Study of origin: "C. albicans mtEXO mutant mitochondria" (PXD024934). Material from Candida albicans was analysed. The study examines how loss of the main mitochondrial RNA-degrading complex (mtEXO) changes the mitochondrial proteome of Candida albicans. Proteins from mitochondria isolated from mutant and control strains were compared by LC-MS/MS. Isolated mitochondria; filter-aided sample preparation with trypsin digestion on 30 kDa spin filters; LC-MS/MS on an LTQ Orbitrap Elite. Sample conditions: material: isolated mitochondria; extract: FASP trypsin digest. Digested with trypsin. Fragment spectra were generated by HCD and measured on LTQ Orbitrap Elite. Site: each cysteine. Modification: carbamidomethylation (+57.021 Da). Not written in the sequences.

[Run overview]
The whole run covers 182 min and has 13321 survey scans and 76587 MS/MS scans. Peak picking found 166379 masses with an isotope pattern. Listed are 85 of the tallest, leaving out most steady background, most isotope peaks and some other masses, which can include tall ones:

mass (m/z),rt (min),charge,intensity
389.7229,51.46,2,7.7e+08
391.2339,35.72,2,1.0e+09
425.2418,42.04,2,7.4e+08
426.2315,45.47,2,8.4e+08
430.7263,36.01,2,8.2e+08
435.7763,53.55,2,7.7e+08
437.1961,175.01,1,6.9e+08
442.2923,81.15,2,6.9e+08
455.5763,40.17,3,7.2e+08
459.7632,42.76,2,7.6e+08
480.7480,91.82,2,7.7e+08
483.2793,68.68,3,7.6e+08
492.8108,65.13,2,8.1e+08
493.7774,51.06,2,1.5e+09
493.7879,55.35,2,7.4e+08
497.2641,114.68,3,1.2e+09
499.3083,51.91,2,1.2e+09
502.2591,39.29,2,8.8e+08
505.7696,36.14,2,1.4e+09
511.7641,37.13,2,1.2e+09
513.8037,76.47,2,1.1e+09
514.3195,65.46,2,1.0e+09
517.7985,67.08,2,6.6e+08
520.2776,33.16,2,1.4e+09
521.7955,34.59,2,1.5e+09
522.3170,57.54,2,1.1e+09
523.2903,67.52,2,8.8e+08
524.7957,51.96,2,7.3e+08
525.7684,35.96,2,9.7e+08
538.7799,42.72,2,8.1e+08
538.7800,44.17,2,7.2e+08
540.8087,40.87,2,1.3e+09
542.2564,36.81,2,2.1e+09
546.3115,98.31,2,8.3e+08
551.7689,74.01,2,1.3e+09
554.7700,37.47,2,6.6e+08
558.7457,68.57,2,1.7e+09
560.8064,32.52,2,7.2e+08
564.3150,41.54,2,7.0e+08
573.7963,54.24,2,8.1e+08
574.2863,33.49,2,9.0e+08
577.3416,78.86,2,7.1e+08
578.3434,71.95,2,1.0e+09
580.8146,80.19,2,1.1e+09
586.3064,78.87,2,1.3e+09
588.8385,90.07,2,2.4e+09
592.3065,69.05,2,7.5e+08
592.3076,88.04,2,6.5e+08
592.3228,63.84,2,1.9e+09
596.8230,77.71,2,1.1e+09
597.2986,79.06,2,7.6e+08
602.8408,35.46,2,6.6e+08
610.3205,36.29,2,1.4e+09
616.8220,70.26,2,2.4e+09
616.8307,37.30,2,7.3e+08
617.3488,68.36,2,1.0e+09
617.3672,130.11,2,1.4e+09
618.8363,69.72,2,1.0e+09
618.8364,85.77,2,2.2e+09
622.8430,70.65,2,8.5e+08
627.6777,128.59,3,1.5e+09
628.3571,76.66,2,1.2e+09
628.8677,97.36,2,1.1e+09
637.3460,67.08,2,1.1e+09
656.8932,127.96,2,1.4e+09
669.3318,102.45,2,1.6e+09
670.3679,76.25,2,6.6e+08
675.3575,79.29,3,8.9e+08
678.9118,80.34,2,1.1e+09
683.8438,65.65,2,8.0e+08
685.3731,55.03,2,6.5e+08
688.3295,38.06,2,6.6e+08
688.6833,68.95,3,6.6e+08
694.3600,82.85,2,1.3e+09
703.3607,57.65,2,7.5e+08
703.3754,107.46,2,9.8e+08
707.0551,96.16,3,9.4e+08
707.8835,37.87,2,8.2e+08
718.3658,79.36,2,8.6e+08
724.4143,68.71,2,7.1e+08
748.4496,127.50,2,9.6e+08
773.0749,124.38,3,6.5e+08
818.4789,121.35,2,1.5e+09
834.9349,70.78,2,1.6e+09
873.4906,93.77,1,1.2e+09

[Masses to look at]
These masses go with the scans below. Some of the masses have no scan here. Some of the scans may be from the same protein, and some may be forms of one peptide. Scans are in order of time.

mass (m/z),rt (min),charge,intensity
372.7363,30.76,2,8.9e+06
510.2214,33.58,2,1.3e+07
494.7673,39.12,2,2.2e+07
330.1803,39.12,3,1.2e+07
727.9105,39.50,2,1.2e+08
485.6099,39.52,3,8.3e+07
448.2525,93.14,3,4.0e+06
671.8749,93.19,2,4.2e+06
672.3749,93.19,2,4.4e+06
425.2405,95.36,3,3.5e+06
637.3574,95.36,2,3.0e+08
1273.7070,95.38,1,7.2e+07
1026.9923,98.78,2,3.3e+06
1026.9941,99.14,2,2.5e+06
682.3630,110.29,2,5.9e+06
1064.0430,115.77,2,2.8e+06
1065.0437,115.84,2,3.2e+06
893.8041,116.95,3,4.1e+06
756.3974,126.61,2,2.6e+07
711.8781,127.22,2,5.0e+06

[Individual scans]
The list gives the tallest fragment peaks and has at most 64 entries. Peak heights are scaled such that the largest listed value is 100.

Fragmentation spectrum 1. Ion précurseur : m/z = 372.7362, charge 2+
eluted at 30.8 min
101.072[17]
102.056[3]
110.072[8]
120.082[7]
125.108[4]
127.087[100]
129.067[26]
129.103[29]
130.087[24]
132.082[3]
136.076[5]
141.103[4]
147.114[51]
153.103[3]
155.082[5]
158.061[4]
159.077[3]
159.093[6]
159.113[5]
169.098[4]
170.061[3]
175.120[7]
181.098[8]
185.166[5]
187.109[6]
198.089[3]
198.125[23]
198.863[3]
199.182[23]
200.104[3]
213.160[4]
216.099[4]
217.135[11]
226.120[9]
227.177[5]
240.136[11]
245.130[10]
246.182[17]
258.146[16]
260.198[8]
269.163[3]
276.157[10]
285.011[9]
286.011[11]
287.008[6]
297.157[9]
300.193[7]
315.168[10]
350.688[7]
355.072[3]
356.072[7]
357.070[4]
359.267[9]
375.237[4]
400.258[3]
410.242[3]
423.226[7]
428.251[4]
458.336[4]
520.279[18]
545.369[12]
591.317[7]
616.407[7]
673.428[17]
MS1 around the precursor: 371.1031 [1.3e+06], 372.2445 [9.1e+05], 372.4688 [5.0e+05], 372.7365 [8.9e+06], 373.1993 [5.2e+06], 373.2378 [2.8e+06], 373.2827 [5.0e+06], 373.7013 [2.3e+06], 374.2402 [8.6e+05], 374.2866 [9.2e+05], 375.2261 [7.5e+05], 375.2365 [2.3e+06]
Interpretation: AGASVIVK (confidence 99%)
From: Regulator of cytoskeleton and endocytosis (RVS161, A0A8H6F4S5)
Fragment annotation: {"a_2": 101.07, "b_2": 129.07, "y_1-H2O": 129.10, "y_1-NH3": 130.09, "y_1": 147.11, "int. GAS-H2O": 198.09, "b_3": 200.10, "int. GAS": 216.10, "int. ASV-H2O": 240.14, "y_2": 246.18, "int. ASV": 258.15, "y_6-NH3++": 300.19, "int. GASV": 315.17, "y_3": 359.27, "y_4": 458.34, "y_5": 545.37, "y_6": 616.41, "y_7": 673.43}

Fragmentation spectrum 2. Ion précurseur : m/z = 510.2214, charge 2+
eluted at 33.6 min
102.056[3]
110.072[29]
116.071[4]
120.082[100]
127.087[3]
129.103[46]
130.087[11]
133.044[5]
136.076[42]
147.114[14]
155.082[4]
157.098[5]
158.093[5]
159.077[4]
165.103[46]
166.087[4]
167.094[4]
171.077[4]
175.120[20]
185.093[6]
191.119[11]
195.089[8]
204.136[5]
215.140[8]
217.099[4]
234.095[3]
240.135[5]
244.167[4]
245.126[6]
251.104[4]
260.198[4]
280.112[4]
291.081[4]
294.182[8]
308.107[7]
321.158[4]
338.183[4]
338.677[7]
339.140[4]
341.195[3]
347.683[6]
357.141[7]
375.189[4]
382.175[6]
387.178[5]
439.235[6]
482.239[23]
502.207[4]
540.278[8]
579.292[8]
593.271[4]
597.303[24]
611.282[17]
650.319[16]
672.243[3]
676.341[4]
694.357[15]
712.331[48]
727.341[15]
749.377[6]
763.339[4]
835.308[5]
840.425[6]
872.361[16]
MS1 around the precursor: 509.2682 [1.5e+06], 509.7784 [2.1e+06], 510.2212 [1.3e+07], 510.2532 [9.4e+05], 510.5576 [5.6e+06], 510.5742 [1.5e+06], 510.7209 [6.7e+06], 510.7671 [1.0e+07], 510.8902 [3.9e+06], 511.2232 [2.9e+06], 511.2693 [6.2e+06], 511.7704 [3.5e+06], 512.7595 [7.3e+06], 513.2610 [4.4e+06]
Interpretation: FCTEGYSR (confidence 99%)
From: Regulator of cytoskeleton and endocytosis (RVS161, A0A8H6F4S5)
Fragment annotation: {"Imm-E": 102.06, "Imm-F": 120.08, "Imm-C(cam)": 133.04, "Imm-Y": 136.08, "y_1-NH3": 158.09, "y_1": 175.12, "y_2-NH3": 245.13, "int. YS": 251.10, "a_2": 280.11, "b_2": 308.11, "y_4": 482.24, "y_5-H2O": 593.27, "y_5": 611.28, "y_6": 712.33, "y_7": 872.36}

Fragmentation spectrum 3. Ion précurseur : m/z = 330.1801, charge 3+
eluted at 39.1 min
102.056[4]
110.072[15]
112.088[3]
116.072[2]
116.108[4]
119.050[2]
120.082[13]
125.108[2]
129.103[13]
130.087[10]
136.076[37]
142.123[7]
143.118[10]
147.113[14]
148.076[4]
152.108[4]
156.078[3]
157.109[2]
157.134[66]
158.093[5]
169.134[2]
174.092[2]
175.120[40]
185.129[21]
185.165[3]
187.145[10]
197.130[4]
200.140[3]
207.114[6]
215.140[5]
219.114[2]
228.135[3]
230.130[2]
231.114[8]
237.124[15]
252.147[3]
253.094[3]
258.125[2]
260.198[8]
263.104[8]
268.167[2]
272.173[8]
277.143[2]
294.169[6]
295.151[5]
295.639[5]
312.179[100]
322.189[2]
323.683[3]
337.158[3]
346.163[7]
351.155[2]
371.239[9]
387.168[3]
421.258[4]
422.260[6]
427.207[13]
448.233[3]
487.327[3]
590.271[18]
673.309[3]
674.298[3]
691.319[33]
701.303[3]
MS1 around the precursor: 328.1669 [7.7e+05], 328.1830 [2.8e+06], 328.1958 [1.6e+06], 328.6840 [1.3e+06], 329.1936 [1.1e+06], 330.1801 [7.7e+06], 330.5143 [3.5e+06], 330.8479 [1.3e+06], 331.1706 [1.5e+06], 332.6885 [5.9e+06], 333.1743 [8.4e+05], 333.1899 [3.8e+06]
Interpretation: LALTYDHR (confidence 99%)
From: dihydrolipoyllysine-residue succinyltransferase (KGD2, A0A1D8PTH3)
Fragment annotation: {"Imm-H": 110.07, "Imm-R-NH3": 112.09, "Imm-Y": 136.08, "y_1-H2O": 157.11, "a_2": 157.13, "y_1-NH3": 158.09, "y_1": 175.12, "b_2": 185.13, "int. LT-CO": 187.15, "int. LT-H2O": 197.13, "int. LT": 215.14, "int. DH": 253.09, "y_2-H2O": 294.17, "y_2-NH3": 295.15, "y_4++": 295.64, "y_2": 312.18, "y_5-H2O++": 337.16, "y_5++": 346.16, "y_3": 427.21, "y_4": 590.27, "y_5-H2O": 673.31, "y_5-NH3": 674.30, "y_5": 691.32}

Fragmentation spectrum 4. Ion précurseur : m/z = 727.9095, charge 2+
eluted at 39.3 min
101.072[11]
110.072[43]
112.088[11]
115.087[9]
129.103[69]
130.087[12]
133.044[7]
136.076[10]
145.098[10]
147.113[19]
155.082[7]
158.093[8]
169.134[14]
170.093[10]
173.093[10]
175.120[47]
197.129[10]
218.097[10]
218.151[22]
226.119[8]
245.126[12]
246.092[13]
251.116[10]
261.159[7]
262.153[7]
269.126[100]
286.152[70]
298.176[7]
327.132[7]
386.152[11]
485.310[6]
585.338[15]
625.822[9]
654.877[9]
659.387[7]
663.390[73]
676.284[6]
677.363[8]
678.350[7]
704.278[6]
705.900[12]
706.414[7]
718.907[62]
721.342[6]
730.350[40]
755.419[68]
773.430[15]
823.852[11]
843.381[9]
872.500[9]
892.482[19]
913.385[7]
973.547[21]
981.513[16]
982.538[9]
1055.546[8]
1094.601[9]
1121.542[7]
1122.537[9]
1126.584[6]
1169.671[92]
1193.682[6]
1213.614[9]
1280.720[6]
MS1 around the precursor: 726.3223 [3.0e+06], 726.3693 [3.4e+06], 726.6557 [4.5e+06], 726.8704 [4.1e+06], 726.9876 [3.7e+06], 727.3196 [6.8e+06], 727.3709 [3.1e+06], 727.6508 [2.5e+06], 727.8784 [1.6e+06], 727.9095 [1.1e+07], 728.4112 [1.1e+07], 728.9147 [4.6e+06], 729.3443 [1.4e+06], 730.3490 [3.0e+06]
Interpretation: ERPVTVNGQIVSR (confidence 99%)
From: dihydrolipoyllysine-residue succinyltransferase (KGD2, A0A1D8PTH3)
Fragment annotation: {"Imm-Q": 101.07, "Imm-R-NH3": 112.09, "y_1-NH3": 158.09, "int. PV-CO": 169.13, "y_1": 175.12, "int. PV": 197.13, "y_2-NH3": 245.13, "y_2": 262.15, "b_2-NH3": 269.13, "b_2": 286.15, "int. PVT": 298.18, "y_11++": 585.34, "y_12-NH3++": 654.88, "y_6": 659.39, "y_12++": 663.39, "precursor-H2O++": 718.91, "y_7-H2O": 755.42, "y_7": 773.43, "y_8": 872.50, "y_9": 973.55, "b_9": 981.51, "b_10": 1094.60, "y_11": 1169.67}

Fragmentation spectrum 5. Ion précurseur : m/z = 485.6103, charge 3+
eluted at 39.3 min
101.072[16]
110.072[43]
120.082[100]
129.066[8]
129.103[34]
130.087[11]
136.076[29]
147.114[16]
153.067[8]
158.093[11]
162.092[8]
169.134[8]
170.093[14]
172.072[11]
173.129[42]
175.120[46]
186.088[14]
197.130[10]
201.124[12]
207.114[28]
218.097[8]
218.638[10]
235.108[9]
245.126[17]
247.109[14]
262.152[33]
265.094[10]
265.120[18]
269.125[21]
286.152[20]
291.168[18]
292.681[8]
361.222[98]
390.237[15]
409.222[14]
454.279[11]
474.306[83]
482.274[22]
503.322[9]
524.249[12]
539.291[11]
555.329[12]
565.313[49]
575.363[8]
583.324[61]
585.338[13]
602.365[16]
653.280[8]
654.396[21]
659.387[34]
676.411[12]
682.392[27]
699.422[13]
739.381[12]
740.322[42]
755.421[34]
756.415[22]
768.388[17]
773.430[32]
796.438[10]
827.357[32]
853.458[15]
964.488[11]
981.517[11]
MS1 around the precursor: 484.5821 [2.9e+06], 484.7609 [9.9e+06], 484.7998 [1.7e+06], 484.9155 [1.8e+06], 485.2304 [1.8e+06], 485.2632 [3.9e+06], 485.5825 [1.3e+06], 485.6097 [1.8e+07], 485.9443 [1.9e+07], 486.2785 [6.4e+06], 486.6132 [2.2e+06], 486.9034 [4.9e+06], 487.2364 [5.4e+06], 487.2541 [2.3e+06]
Same neutral mass as scan 4, at another charge and at about the same time. The peaks in common include that scan's b_2, b_9, y_1, y_2, y_6, y_7 and y_11++.
Interpretation: ERPVTVNGQIVSR (confidence 99%)
From: dihydrolipoyllysine-residue succinyltransferase (KGD2, A0A1D8PTH3)
Fragment annotation: {"Imm-Q": 101.07, "y_1-NH3": 158.09, "int. PV-CO": 169.13, "int. NG": 172.07, "int. VT-CO": 173.13, "y_1": 175.12, "int. GQ": 186.09, "int. PV": 197.13, "int. VT": 201.12, "y_2-NH3": 245.13, "y_2": 262.15, "b_2-NH3": 269.13, "b_2": 286.15, "y_5-H2O++": 292.68, "y_3": 361.22, "a_4": 454.28, "y_4": 474.31, "b_4": 482.27, "b_10-NH3++": 539.29, "a_5": 555.33, "b_5-H2O": 565.31, "b_5": 583.32, "y_11++": 585.34, "y_5": 602.37, "a_6": 654.40, "y_6": 659.39, "b_6": 682.39, "y_7-H2O": 755.42, "y_7": 773.43, "b_7": 796.44, "b_8": 853.46, "b_9-NH3": 964.49, "b_9": 981.52}

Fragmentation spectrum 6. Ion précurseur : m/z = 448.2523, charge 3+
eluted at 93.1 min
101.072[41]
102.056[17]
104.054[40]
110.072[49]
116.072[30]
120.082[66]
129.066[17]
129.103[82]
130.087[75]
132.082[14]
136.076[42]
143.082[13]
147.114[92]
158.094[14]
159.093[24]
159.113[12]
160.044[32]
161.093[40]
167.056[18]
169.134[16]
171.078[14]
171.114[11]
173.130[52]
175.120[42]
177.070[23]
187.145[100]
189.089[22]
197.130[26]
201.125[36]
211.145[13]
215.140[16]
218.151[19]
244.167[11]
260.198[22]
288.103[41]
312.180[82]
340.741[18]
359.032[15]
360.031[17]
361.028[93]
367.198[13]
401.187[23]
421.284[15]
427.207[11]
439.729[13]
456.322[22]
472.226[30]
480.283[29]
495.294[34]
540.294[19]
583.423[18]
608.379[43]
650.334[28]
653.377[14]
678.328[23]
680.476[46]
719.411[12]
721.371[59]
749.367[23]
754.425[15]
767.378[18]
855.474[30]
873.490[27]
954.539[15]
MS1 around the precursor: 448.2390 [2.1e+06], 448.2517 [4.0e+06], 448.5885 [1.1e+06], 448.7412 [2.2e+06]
Interpretation: TSSIVTTLLDHR (confidence 99%)
From: Regulator of cytoskeleton and endocytosis (RVS161, A0A8H6F4S5)
Fragment annotation: {"Imm-H": 110.07, "y_1-NH3": 158.09, "a_2": 161.09, "b_2-H2O": 171.08, "y_1": 175.12, "b_2": 189.09, "y_2": 312.18, "y_3": 427.21, "y_4": 540.29, "y_5": 653.38, "y_6": 754.43, "y_7": 855.47, "y_8": 954.54}

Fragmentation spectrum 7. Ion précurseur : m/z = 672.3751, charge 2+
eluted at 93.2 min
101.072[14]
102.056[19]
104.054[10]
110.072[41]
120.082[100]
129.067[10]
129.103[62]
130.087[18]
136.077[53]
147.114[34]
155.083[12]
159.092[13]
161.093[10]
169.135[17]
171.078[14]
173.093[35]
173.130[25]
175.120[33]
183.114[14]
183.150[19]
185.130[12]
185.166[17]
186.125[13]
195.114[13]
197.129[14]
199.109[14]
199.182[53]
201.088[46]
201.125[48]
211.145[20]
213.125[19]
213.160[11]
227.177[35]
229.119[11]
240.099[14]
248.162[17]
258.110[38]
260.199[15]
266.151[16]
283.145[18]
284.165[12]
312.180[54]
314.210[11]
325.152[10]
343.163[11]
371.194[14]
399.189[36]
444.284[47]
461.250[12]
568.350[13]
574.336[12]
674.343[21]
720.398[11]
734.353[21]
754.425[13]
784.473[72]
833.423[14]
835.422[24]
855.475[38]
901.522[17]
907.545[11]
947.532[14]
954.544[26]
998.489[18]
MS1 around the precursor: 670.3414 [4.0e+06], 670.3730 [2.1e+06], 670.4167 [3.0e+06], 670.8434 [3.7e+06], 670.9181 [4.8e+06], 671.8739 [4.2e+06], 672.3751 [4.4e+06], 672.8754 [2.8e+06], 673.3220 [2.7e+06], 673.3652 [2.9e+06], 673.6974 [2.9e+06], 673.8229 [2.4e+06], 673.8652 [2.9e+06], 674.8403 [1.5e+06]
Interpretation: TSSIVTTLLDHR at M+1 (confidence 90%)
From: Regulator of cytoskeleton and endocytosis (RVS161, A0A8H6F4S5)
Fragment annotation: {"Imm-H": 110.07, "a_2": 161.09, "b_2-H2O": 171.08, "y_1": 175.12, "b_3-H2O": 258.11, "y_2": 312.18, "b_4-H2O": 371.19, "y_6": 754.43, "y_7": 855.48, "y_8": 954.54}

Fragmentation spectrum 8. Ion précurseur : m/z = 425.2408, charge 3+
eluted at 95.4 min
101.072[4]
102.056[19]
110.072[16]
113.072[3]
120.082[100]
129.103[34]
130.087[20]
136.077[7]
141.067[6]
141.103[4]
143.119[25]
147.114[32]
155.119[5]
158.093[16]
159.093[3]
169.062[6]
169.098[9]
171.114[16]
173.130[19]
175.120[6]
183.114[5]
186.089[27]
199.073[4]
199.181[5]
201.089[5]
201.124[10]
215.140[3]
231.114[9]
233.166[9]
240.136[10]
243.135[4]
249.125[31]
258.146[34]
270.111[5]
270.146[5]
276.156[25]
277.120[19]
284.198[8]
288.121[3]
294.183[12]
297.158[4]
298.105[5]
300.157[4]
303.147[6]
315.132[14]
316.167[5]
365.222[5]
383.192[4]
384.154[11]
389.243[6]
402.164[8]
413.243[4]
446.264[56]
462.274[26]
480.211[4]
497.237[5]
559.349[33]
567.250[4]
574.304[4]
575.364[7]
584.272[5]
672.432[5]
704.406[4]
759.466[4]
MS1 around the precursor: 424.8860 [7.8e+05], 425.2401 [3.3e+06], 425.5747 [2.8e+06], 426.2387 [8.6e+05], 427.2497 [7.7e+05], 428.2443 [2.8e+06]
Interpretation: NAESLSILGIEK (confidence 99%)
From: dihydrolipoyllysine-residue succinyltransferase (KGD2, A0A1D8PTH3)
Fragment annotation: {"Imm-E": 102.06, "y_1-H2O": 129.10, "y_1-NH3": 130.09, "y_1": 147.11, "a_2": 158.09, "b_2-NH3": 169.06, "b_2": 186.09, "y_2-H2O": 258.15, "int. AES-H2O": 270.11, "y_2": 276.16, "int. ILG": 284.20, "int. AES": 288.12, "b_3-NH3": 298.11, "int. GIE": 300.16, "b_3": 315.13, "b_4-H2O": 384.15, "y_3": 389.24, "b_4": 402.16, "int. LGIE": 413.24, "y_4": 446.26, "b_5-H2O": 497.24, "y_5": 559.35, "b_6-H2O": 584.27, "y_6": 672.43, "y_7": 759.47}

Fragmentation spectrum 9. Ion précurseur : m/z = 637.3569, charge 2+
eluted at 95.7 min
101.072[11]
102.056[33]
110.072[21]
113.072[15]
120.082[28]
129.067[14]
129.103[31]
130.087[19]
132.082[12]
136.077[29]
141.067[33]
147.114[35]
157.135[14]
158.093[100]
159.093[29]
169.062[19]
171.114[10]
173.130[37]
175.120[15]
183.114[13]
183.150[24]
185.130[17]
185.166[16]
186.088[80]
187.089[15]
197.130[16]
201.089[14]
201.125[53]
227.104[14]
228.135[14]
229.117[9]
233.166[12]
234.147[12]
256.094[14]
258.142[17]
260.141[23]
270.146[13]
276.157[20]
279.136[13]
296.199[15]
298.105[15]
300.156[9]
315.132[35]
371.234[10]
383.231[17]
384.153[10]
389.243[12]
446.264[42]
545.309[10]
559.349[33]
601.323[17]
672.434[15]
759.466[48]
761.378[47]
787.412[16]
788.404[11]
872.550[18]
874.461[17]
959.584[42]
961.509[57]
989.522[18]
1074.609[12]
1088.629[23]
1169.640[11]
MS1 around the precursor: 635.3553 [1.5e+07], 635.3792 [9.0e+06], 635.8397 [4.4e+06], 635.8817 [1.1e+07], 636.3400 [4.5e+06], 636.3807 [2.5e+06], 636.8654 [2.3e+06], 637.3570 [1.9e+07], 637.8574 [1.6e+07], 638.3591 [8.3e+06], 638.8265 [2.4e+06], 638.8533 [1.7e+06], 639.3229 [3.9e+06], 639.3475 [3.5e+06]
Same neutral mass as scan 8, in a different charge state and at about the same time. The peaks in common include scan 8's b_3, y_1, y_2, y_3, y_4, y_5, y_6 and y_7.
Interpretation: NAESLSILGIEK (confidence 99%)
From: dihydrolipoyllysine-residue succinyltransferase (KGD2, A0A1D8PTH3)
Fragment annotation: {"Imm-E": 102.06, "y_1-H2O": 129.10, "y_1-NH3": 130.09, "y_1": 147.11, "a_2": 158.09, "b_2-NH3": 169.06, "int. LG": 171.11, "int. SL-CO": 173.13, "int. SL-H2O": 183.11, "b_2": 186.09, "int. AE": 201.09, "int. SL": 201.13, "y_2": 276.16, "b_3-NH3": 298.11, "int. GIE": 300.16, "b_3": 315.13, "y_3-H2O": 371.23, "b_4-H2O": 384.15, "y_3": 389.24, "y_4": 446.26, "y_5": 559.35, "y_6": 672.43, "y_7": 759.47, "y_8": 872.55, "y_9": 959.58, "y_10": 1088.63}

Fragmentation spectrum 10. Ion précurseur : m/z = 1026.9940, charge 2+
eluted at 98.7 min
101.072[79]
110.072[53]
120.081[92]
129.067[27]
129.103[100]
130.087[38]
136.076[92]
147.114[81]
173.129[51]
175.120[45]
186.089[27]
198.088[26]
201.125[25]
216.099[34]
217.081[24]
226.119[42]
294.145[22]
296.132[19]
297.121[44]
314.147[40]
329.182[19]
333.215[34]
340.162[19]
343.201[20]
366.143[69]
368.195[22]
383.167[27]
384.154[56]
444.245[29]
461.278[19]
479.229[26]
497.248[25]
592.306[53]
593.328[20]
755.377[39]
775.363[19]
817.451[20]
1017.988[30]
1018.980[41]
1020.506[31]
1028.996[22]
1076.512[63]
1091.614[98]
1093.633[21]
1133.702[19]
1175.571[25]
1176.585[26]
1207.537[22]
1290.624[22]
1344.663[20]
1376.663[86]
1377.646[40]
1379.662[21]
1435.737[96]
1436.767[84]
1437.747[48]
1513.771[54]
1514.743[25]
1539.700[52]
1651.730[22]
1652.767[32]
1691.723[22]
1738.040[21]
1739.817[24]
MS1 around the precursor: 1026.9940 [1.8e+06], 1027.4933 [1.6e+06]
Interpretation: QGQSLYSNVGTYYMQSVK (confidence 99%)
From: Regulator of cytoskeleton and endocytosis (RVS161, A0A8H6F4S5)
Fragment annotation: {"a_1": 101.07, "y_1-H2O": 129.10, "y_1-NH3": 130.09, "Imm-Y": 136.08, "y_1": 147.11, "b_2": 186.09, "b_3-H2O": 296.13, "b_3-NH3": 297.12, "b_3": 314.15, "int. QSL": 329.18, "y_3": 333.22, "b_4-H2O": 383.17, "b_4-NH3": 384.15, "y_4-NH3": 444.25, "y_4": 461.28, "y_5": 592.31, "y_6": 755.38, "precursor-H2O++": 1017.99, "y_9": 1076.51, "y_10": 1175.57, "y_12": 1376.66, "y_13": 1539.70, "y_14": 1652.77, "y_15": 1739.82}

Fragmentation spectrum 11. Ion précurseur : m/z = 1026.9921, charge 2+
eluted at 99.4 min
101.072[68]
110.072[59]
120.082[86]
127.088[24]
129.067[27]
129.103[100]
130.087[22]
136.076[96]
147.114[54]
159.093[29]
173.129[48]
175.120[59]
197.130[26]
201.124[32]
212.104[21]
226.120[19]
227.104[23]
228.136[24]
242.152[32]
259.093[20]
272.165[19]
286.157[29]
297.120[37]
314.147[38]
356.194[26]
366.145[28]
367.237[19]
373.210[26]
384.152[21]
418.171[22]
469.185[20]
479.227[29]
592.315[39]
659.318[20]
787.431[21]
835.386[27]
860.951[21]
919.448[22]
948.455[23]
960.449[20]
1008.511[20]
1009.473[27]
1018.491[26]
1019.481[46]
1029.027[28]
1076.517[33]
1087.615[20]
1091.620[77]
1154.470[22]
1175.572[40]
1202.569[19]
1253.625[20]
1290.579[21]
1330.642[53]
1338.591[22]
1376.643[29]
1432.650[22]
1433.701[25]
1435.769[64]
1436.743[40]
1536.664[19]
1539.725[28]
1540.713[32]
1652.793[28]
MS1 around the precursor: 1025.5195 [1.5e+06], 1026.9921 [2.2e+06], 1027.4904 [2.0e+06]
The same precursor as scan 10. Shared peaks include that scan's b_3, y_1, y_5, y_9, y_10, y_12, y_13 and y_14.
Interpretation: QGQSLYSNVGTYYMQSVK (confidence 99%)
From: Regulator of cytoskeleton and endocytosis (RVS161, A0A8H6F4S5)
Fragment annotation: {"a_1": 101.07, "y_1-H2O": 129.10, "y_1-NH3": 130.09, "Imm-Y": 136.08, "y_1": 147.11, "b_3-NH3": 297.12, "b_3": 314.15, "b_4-NH3": 384.15, "y_5": 592.32, "b_6-H2O": 659.32, "b_9-NH3": 960.45, "precursor-NH3++": 1018.49, "y_8": 1019.48, "y_9": 1076.52, "y_10": 1175.57, "y_12": 1376.64, "y_13": 1539.73, "y_14": 1652.79}

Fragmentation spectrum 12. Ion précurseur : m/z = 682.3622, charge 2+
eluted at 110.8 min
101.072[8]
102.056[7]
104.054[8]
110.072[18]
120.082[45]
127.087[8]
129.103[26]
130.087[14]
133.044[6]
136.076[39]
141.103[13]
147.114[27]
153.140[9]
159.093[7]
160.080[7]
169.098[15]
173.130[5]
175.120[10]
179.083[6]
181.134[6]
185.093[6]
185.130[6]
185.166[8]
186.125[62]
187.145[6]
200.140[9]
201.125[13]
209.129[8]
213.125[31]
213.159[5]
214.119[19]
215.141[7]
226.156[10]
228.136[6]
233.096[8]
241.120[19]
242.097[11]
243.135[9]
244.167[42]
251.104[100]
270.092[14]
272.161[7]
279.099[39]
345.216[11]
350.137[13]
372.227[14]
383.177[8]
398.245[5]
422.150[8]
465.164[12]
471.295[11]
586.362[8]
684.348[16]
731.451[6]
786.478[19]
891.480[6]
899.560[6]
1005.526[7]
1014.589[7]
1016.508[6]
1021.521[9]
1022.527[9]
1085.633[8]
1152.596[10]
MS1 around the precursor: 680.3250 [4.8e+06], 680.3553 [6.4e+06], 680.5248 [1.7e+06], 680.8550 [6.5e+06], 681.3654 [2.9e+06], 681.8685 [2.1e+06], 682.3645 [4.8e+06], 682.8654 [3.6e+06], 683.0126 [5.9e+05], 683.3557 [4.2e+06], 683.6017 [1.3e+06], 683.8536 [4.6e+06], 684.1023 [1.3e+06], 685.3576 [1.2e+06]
Interpretation: DYADISIAVATPK (confidence 99%)
From: dihydrolipoyllysine-residue succinyltransferase (KGD2, A0A1D8PTH3)
Fragment annotation: {"y_1-H2O": 129.10, "y_1-NH3": 130.09, "Imm-Y": 136.08, "y_1": 147.11, "y_2-H2O": 226.16, "y_2": 244.17, "a_2": 251.10, "int. SIA": 272.16, "b_2": 279.10, "y_3": 345.22, "b_3": 350.14, "y_4-H2O": 398.25, "b_4": 465.16, "y_6": 586.36, "y_8": 786.48, "y_9": 899.56, "y_10": 1014.59, "y_11": 1085.63}

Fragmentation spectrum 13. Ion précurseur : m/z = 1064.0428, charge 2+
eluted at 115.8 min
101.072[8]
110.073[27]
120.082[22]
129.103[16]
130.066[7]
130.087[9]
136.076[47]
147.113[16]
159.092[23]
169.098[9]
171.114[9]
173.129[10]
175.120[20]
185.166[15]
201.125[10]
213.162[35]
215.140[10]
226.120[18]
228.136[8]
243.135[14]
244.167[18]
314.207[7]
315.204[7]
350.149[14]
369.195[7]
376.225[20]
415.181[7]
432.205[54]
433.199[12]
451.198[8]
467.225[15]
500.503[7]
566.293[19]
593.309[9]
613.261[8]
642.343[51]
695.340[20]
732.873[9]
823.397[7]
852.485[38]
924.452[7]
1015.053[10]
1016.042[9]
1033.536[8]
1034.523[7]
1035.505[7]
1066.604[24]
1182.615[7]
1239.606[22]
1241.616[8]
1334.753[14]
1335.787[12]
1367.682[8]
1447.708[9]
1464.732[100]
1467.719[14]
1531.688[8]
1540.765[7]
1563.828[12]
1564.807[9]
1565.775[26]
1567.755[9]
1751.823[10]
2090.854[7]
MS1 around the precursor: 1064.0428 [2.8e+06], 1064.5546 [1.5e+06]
Interpretation: VLYWTPQGNSEPIPIPCR (confidence 99%)
From: Regulator of cytoskeleton and endocytosis (RVS161, A0A8H6F4S5)
Fragment annotation: {"Imm-Q": 101.07, "Imm-Y": 136.08, "Imm-W": 159.09, "y_1": 175.12, "a_2": 185.17, "b_2": 213.16, "int. PQ": 226.12, "int. YW": 350.15, "b_3": 376.23, "y_3-NH3": 415.18, "y_3": 432.21, "int. YWT": 451.20, "int. PQGNSE": 613.26, "y_5": 642.34, "y_13++": 732.87, "y_7": 852.49, "y_10": 1182.62, "y_11": 1239.61, "y_12": 1367.68, "y_13-NH3": 1447.71, "y_13": 1464.73, "b_13-H2O": 1467.72, "b_14-H2O": 1564.81, "y_14": 1565.78}

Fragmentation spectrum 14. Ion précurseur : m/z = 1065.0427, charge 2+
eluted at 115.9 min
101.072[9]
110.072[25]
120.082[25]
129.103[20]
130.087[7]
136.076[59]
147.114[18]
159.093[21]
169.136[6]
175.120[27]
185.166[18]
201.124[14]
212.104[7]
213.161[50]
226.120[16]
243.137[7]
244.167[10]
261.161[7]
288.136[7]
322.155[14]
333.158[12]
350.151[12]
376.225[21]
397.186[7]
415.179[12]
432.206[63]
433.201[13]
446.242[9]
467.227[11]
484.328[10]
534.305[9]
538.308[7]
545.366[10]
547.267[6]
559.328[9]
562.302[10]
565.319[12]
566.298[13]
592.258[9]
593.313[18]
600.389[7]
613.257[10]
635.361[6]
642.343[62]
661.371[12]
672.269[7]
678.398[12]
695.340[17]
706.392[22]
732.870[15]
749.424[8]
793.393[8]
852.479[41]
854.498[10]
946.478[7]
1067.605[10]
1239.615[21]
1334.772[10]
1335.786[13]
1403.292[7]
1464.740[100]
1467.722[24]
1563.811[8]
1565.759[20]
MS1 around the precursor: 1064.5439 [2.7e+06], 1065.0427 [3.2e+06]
Interpretation: VLYWTPQGNSEPIPIPCR at M+2 (confidence 99%)
From: Regulator of cytoskeleton and endocytosis (RVS161, A0A8H6F4S5)
Fragment annotation: {"Imm-Q": 101.07, "Imm-Y": 136.08, "Imm-W": 159.09, "y_1": 175.12, "a_2": 185.17, "b_2": 213.16, "int. PQ": 226.12, "int. WT": 288.14, "int. YW-CO": 322.16, "int. YW": 350.15, "b_3": 376.23, "int. PQGN": 397.19, "y_3-NH3": 415.18, "y_3": 432.21, "b_4": 562.30, "int. PQGNSE": 613.26, "y_5": 642.34, "y_13++": 732.87, "y_7": 852.48, "y_11": 1239.62, "y_13": 1464.74, "b_13-H2O": 1467.72, "y_14": 1565.76}

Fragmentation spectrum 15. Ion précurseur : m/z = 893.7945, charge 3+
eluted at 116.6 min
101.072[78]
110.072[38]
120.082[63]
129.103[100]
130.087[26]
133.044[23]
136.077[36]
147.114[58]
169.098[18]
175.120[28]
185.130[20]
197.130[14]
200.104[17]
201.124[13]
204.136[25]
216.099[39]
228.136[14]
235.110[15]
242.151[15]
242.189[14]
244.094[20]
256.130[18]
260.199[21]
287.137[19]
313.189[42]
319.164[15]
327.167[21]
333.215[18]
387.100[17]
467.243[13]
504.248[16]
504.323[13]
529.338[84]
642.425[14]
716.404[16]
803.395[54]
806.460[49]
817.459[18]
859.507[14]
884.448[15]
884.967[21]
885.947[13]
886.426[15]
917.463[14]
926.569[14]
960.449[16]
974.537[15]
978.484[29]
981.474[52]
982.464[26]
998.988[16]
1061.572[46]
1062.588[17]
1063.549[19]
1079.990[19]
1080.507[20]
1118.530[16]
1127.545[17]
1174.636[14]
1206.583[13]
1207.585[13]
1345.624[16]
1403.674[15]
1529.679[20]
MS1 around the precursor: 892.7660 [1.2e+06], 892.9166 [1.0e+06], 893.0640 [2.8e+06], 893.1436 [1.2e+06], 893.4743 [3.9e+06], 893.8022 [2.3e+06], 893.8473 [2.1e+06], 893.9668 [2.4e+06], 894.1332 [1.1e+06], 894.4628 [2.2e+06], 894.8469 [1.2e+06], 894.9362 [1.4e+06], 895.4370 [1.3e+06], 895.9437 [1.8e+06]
Interpretation: LAQIQQYLDPASRDEYANGLLDGK at M+1 (confidence 80%); LAQIQQ(+0.98)YLDPASRDEYANGLLDGK (confidence 5%); LAQIQ(+0.98)QYLDPASRDEYANGLLDGK (confidence 5%)
The extra dalton could be deamidation or an isotope peak.
From: Regulator of cytoskeleton and endocytosis (RVS161, A0A8H6F4S5)
Fragment annotation for the first candidate: {"Imm-Q": 101.07, "y_1-H2O": 129.10, "y_1-NH3": 130.09, "Imm-Y": 136.08, "y_1": 147.11, "b_2": 185.13, "y_2": 204.14, "int. PAS": 256.13, "b_3": 313.19, "y_3": 319.16, "y_9-NH3++": 467.24, "y_7": 716.40, "y_15++": 803.40, "y_17++": 917.46, "y_18++": 998.99, "y_20-NH3++": 1118.53}

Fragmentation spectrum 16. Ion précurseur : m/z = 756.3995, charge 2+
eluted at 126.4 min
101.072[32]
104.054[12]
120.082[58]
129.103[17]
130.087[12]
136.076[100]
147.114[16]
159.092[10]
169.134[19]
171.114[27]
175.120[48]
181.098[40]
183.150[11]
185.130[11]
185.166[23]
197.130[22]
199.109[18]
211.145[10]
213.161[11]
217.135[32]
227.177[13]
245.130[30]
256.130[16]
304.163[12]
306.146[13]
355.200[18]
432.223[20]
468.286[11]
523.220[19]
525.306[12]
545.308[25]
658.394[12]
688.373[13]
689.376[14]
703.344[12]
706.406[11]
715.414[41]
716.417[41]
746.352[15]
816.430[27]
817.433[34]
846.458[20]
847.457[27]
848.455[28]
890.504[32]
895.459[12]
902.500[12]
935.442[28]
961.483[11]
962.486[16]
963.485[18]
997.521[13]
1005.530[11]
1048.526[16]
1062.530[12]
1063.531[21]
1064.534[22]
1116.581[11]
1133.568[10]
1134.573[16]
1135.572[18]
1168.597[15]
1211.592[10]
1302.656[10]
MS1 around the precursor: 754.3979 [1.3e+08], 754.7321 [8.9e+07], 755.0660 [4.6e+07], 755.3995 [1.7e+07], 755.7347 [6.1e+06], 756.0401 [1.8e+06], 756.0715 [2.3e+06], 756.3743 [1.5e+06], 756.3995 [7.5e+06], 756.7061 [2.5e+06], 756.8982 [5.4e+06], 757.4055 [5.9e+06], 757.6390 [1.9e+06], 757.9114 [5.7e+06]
Interpretation: VPFYDPSFEALVK (confidence 99%)
From: Regulator of cytoskeleton and endocytosis (RVS161, A0A8H6F4S5)
Fragment annotation: {"Imm-F": 120.08, "y_1-H2O": 129.10, "y_1-NH3": 130.09, "Imm-Y": 136.08, "y_1": 147.11, "a_2": 169.13, "b_2": 197.13, "int. PFYD": 523.22, "y_8": 890.50, "b_8-H2O": 935.44, "y_9": 1005.53, "y_10": 1168.60}

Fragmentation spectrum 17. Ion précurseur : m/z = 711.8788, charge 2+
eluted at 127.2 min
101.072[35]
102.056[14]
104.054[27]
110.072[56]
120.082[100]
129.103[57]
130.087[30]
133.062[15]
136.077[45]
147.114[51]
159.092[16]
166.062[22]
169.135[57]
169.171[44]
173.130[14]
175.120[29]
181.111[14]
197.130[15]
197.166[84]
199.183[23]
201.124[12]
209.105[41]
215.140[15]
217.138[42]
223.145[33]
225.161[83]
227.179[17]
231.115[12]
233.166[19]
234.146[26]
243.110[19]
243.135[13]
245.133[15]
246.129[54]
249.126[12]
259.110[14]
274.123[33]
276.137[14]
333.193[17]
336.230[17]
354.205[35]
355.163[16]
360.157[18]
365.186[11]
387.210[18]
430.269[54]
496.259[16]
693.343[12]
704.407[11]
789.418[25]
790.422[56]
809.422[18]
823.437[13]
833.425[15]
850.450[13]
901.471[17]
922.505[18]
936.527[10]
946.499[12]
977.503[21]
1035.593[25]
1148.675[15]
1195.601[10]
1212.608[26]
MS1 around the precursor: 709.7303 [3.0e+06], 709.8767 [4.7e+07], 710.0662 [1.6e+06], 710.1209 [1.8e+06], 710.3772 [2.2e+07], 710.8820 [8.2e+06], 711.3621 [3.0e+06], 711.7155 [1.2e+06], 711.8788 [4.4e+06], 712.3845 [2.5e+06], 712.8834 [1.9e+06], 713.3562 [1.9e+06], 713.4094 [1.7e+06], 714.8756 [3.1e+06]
Interpretation: LMNQLIDVYWK (confidence 99%)
From: Peptidyl-tRNA hydrolase (CAALFM_C108820CA, Q5APM6)
Fragment annotation: {"Imm-Q": 101.07, "Imm-M": 104.05, "y_1-H2O": 129.10, "y_1-NH3": 130.09, "Imm-Y": 136.08, "y_1": 147.11, "Imm-W": 159.09, "a_2": 217.14, "b_2": 245.13, "y_2": 333.19, "y_3": 496.26, "y_6": 823.44, "y_7": 936.53}

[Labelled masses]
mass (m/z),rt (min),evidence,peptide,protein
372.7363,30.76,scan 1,AGASVIVK,RVS161
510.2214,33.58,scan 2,FCTEGYSR,RVS161
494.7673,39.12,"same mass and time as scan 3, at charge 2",LALTYDHR,KGD2
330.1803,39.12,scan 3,LALTYDHR,KGD2
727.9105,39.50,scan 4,ERPVTVNGQIVSR,KGD2
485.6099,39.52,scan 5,ERPVTVNGQIVSR,KGD2
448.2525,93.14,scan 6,TSSIVTTLLDHR,RVS161
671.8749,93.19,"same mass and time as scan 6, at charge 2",TSSIVTTLLDHR,RVS161
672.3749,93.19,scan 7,TSSIVTTLLDHR at M+1,RVS161
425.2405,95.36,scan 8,NAESLSILGIEK,KGD2
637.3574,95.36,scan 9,NAESLSILGIEK,KGD2
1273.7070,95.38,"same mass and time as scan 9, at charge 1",NAESLSILGIEK,KGD2
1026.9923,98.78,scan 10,QGQSLYSNVGTYYMQSVK,RVS161
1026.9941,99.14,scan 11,QGQSLYSNVGTYYMQSVK,RVS161
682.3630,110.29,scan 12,DYADISIAVATPK,KGD2
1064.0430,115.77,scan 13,VLYWTPQGNSEPIPIPCR,RVS161
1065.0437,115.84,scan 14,VLYWTPQGNSEPIPIPCR at M+2,RVS161
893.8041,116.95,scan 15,LAQIQQYLDPASRDEYANGLLDGK at M+1 (uncertain),RVS161
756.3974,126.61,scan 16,VPFYDPSFEALVK,RVS161
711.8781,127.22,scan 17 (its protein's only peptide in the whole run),LMNQLIDVYWK,Peptidyl-tRNA hydrolase (Q5APM6) (rests on one peptide)

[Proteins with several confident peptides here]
- Scans 1, 2, 6, 7, 10, 11, 13, 14, 15 and 16: 7 peptides of Regulator of cytoskeleton and endocytosis (RVS161, A0A8H6F4S5). These scans cover residues 13-20, 81-98, 198-210, 215-246 and 453-482 of its 541 residues.
- Scans 3, 4, 5, 8, 9 and 12: 4 peptides of dihydrolipoyllysine-residue succinyltransferase (KGD2, A0A1D8PTH3). These scans cover residues 301-313, 322-333, 389-401 and 406-413 of its 441 residues.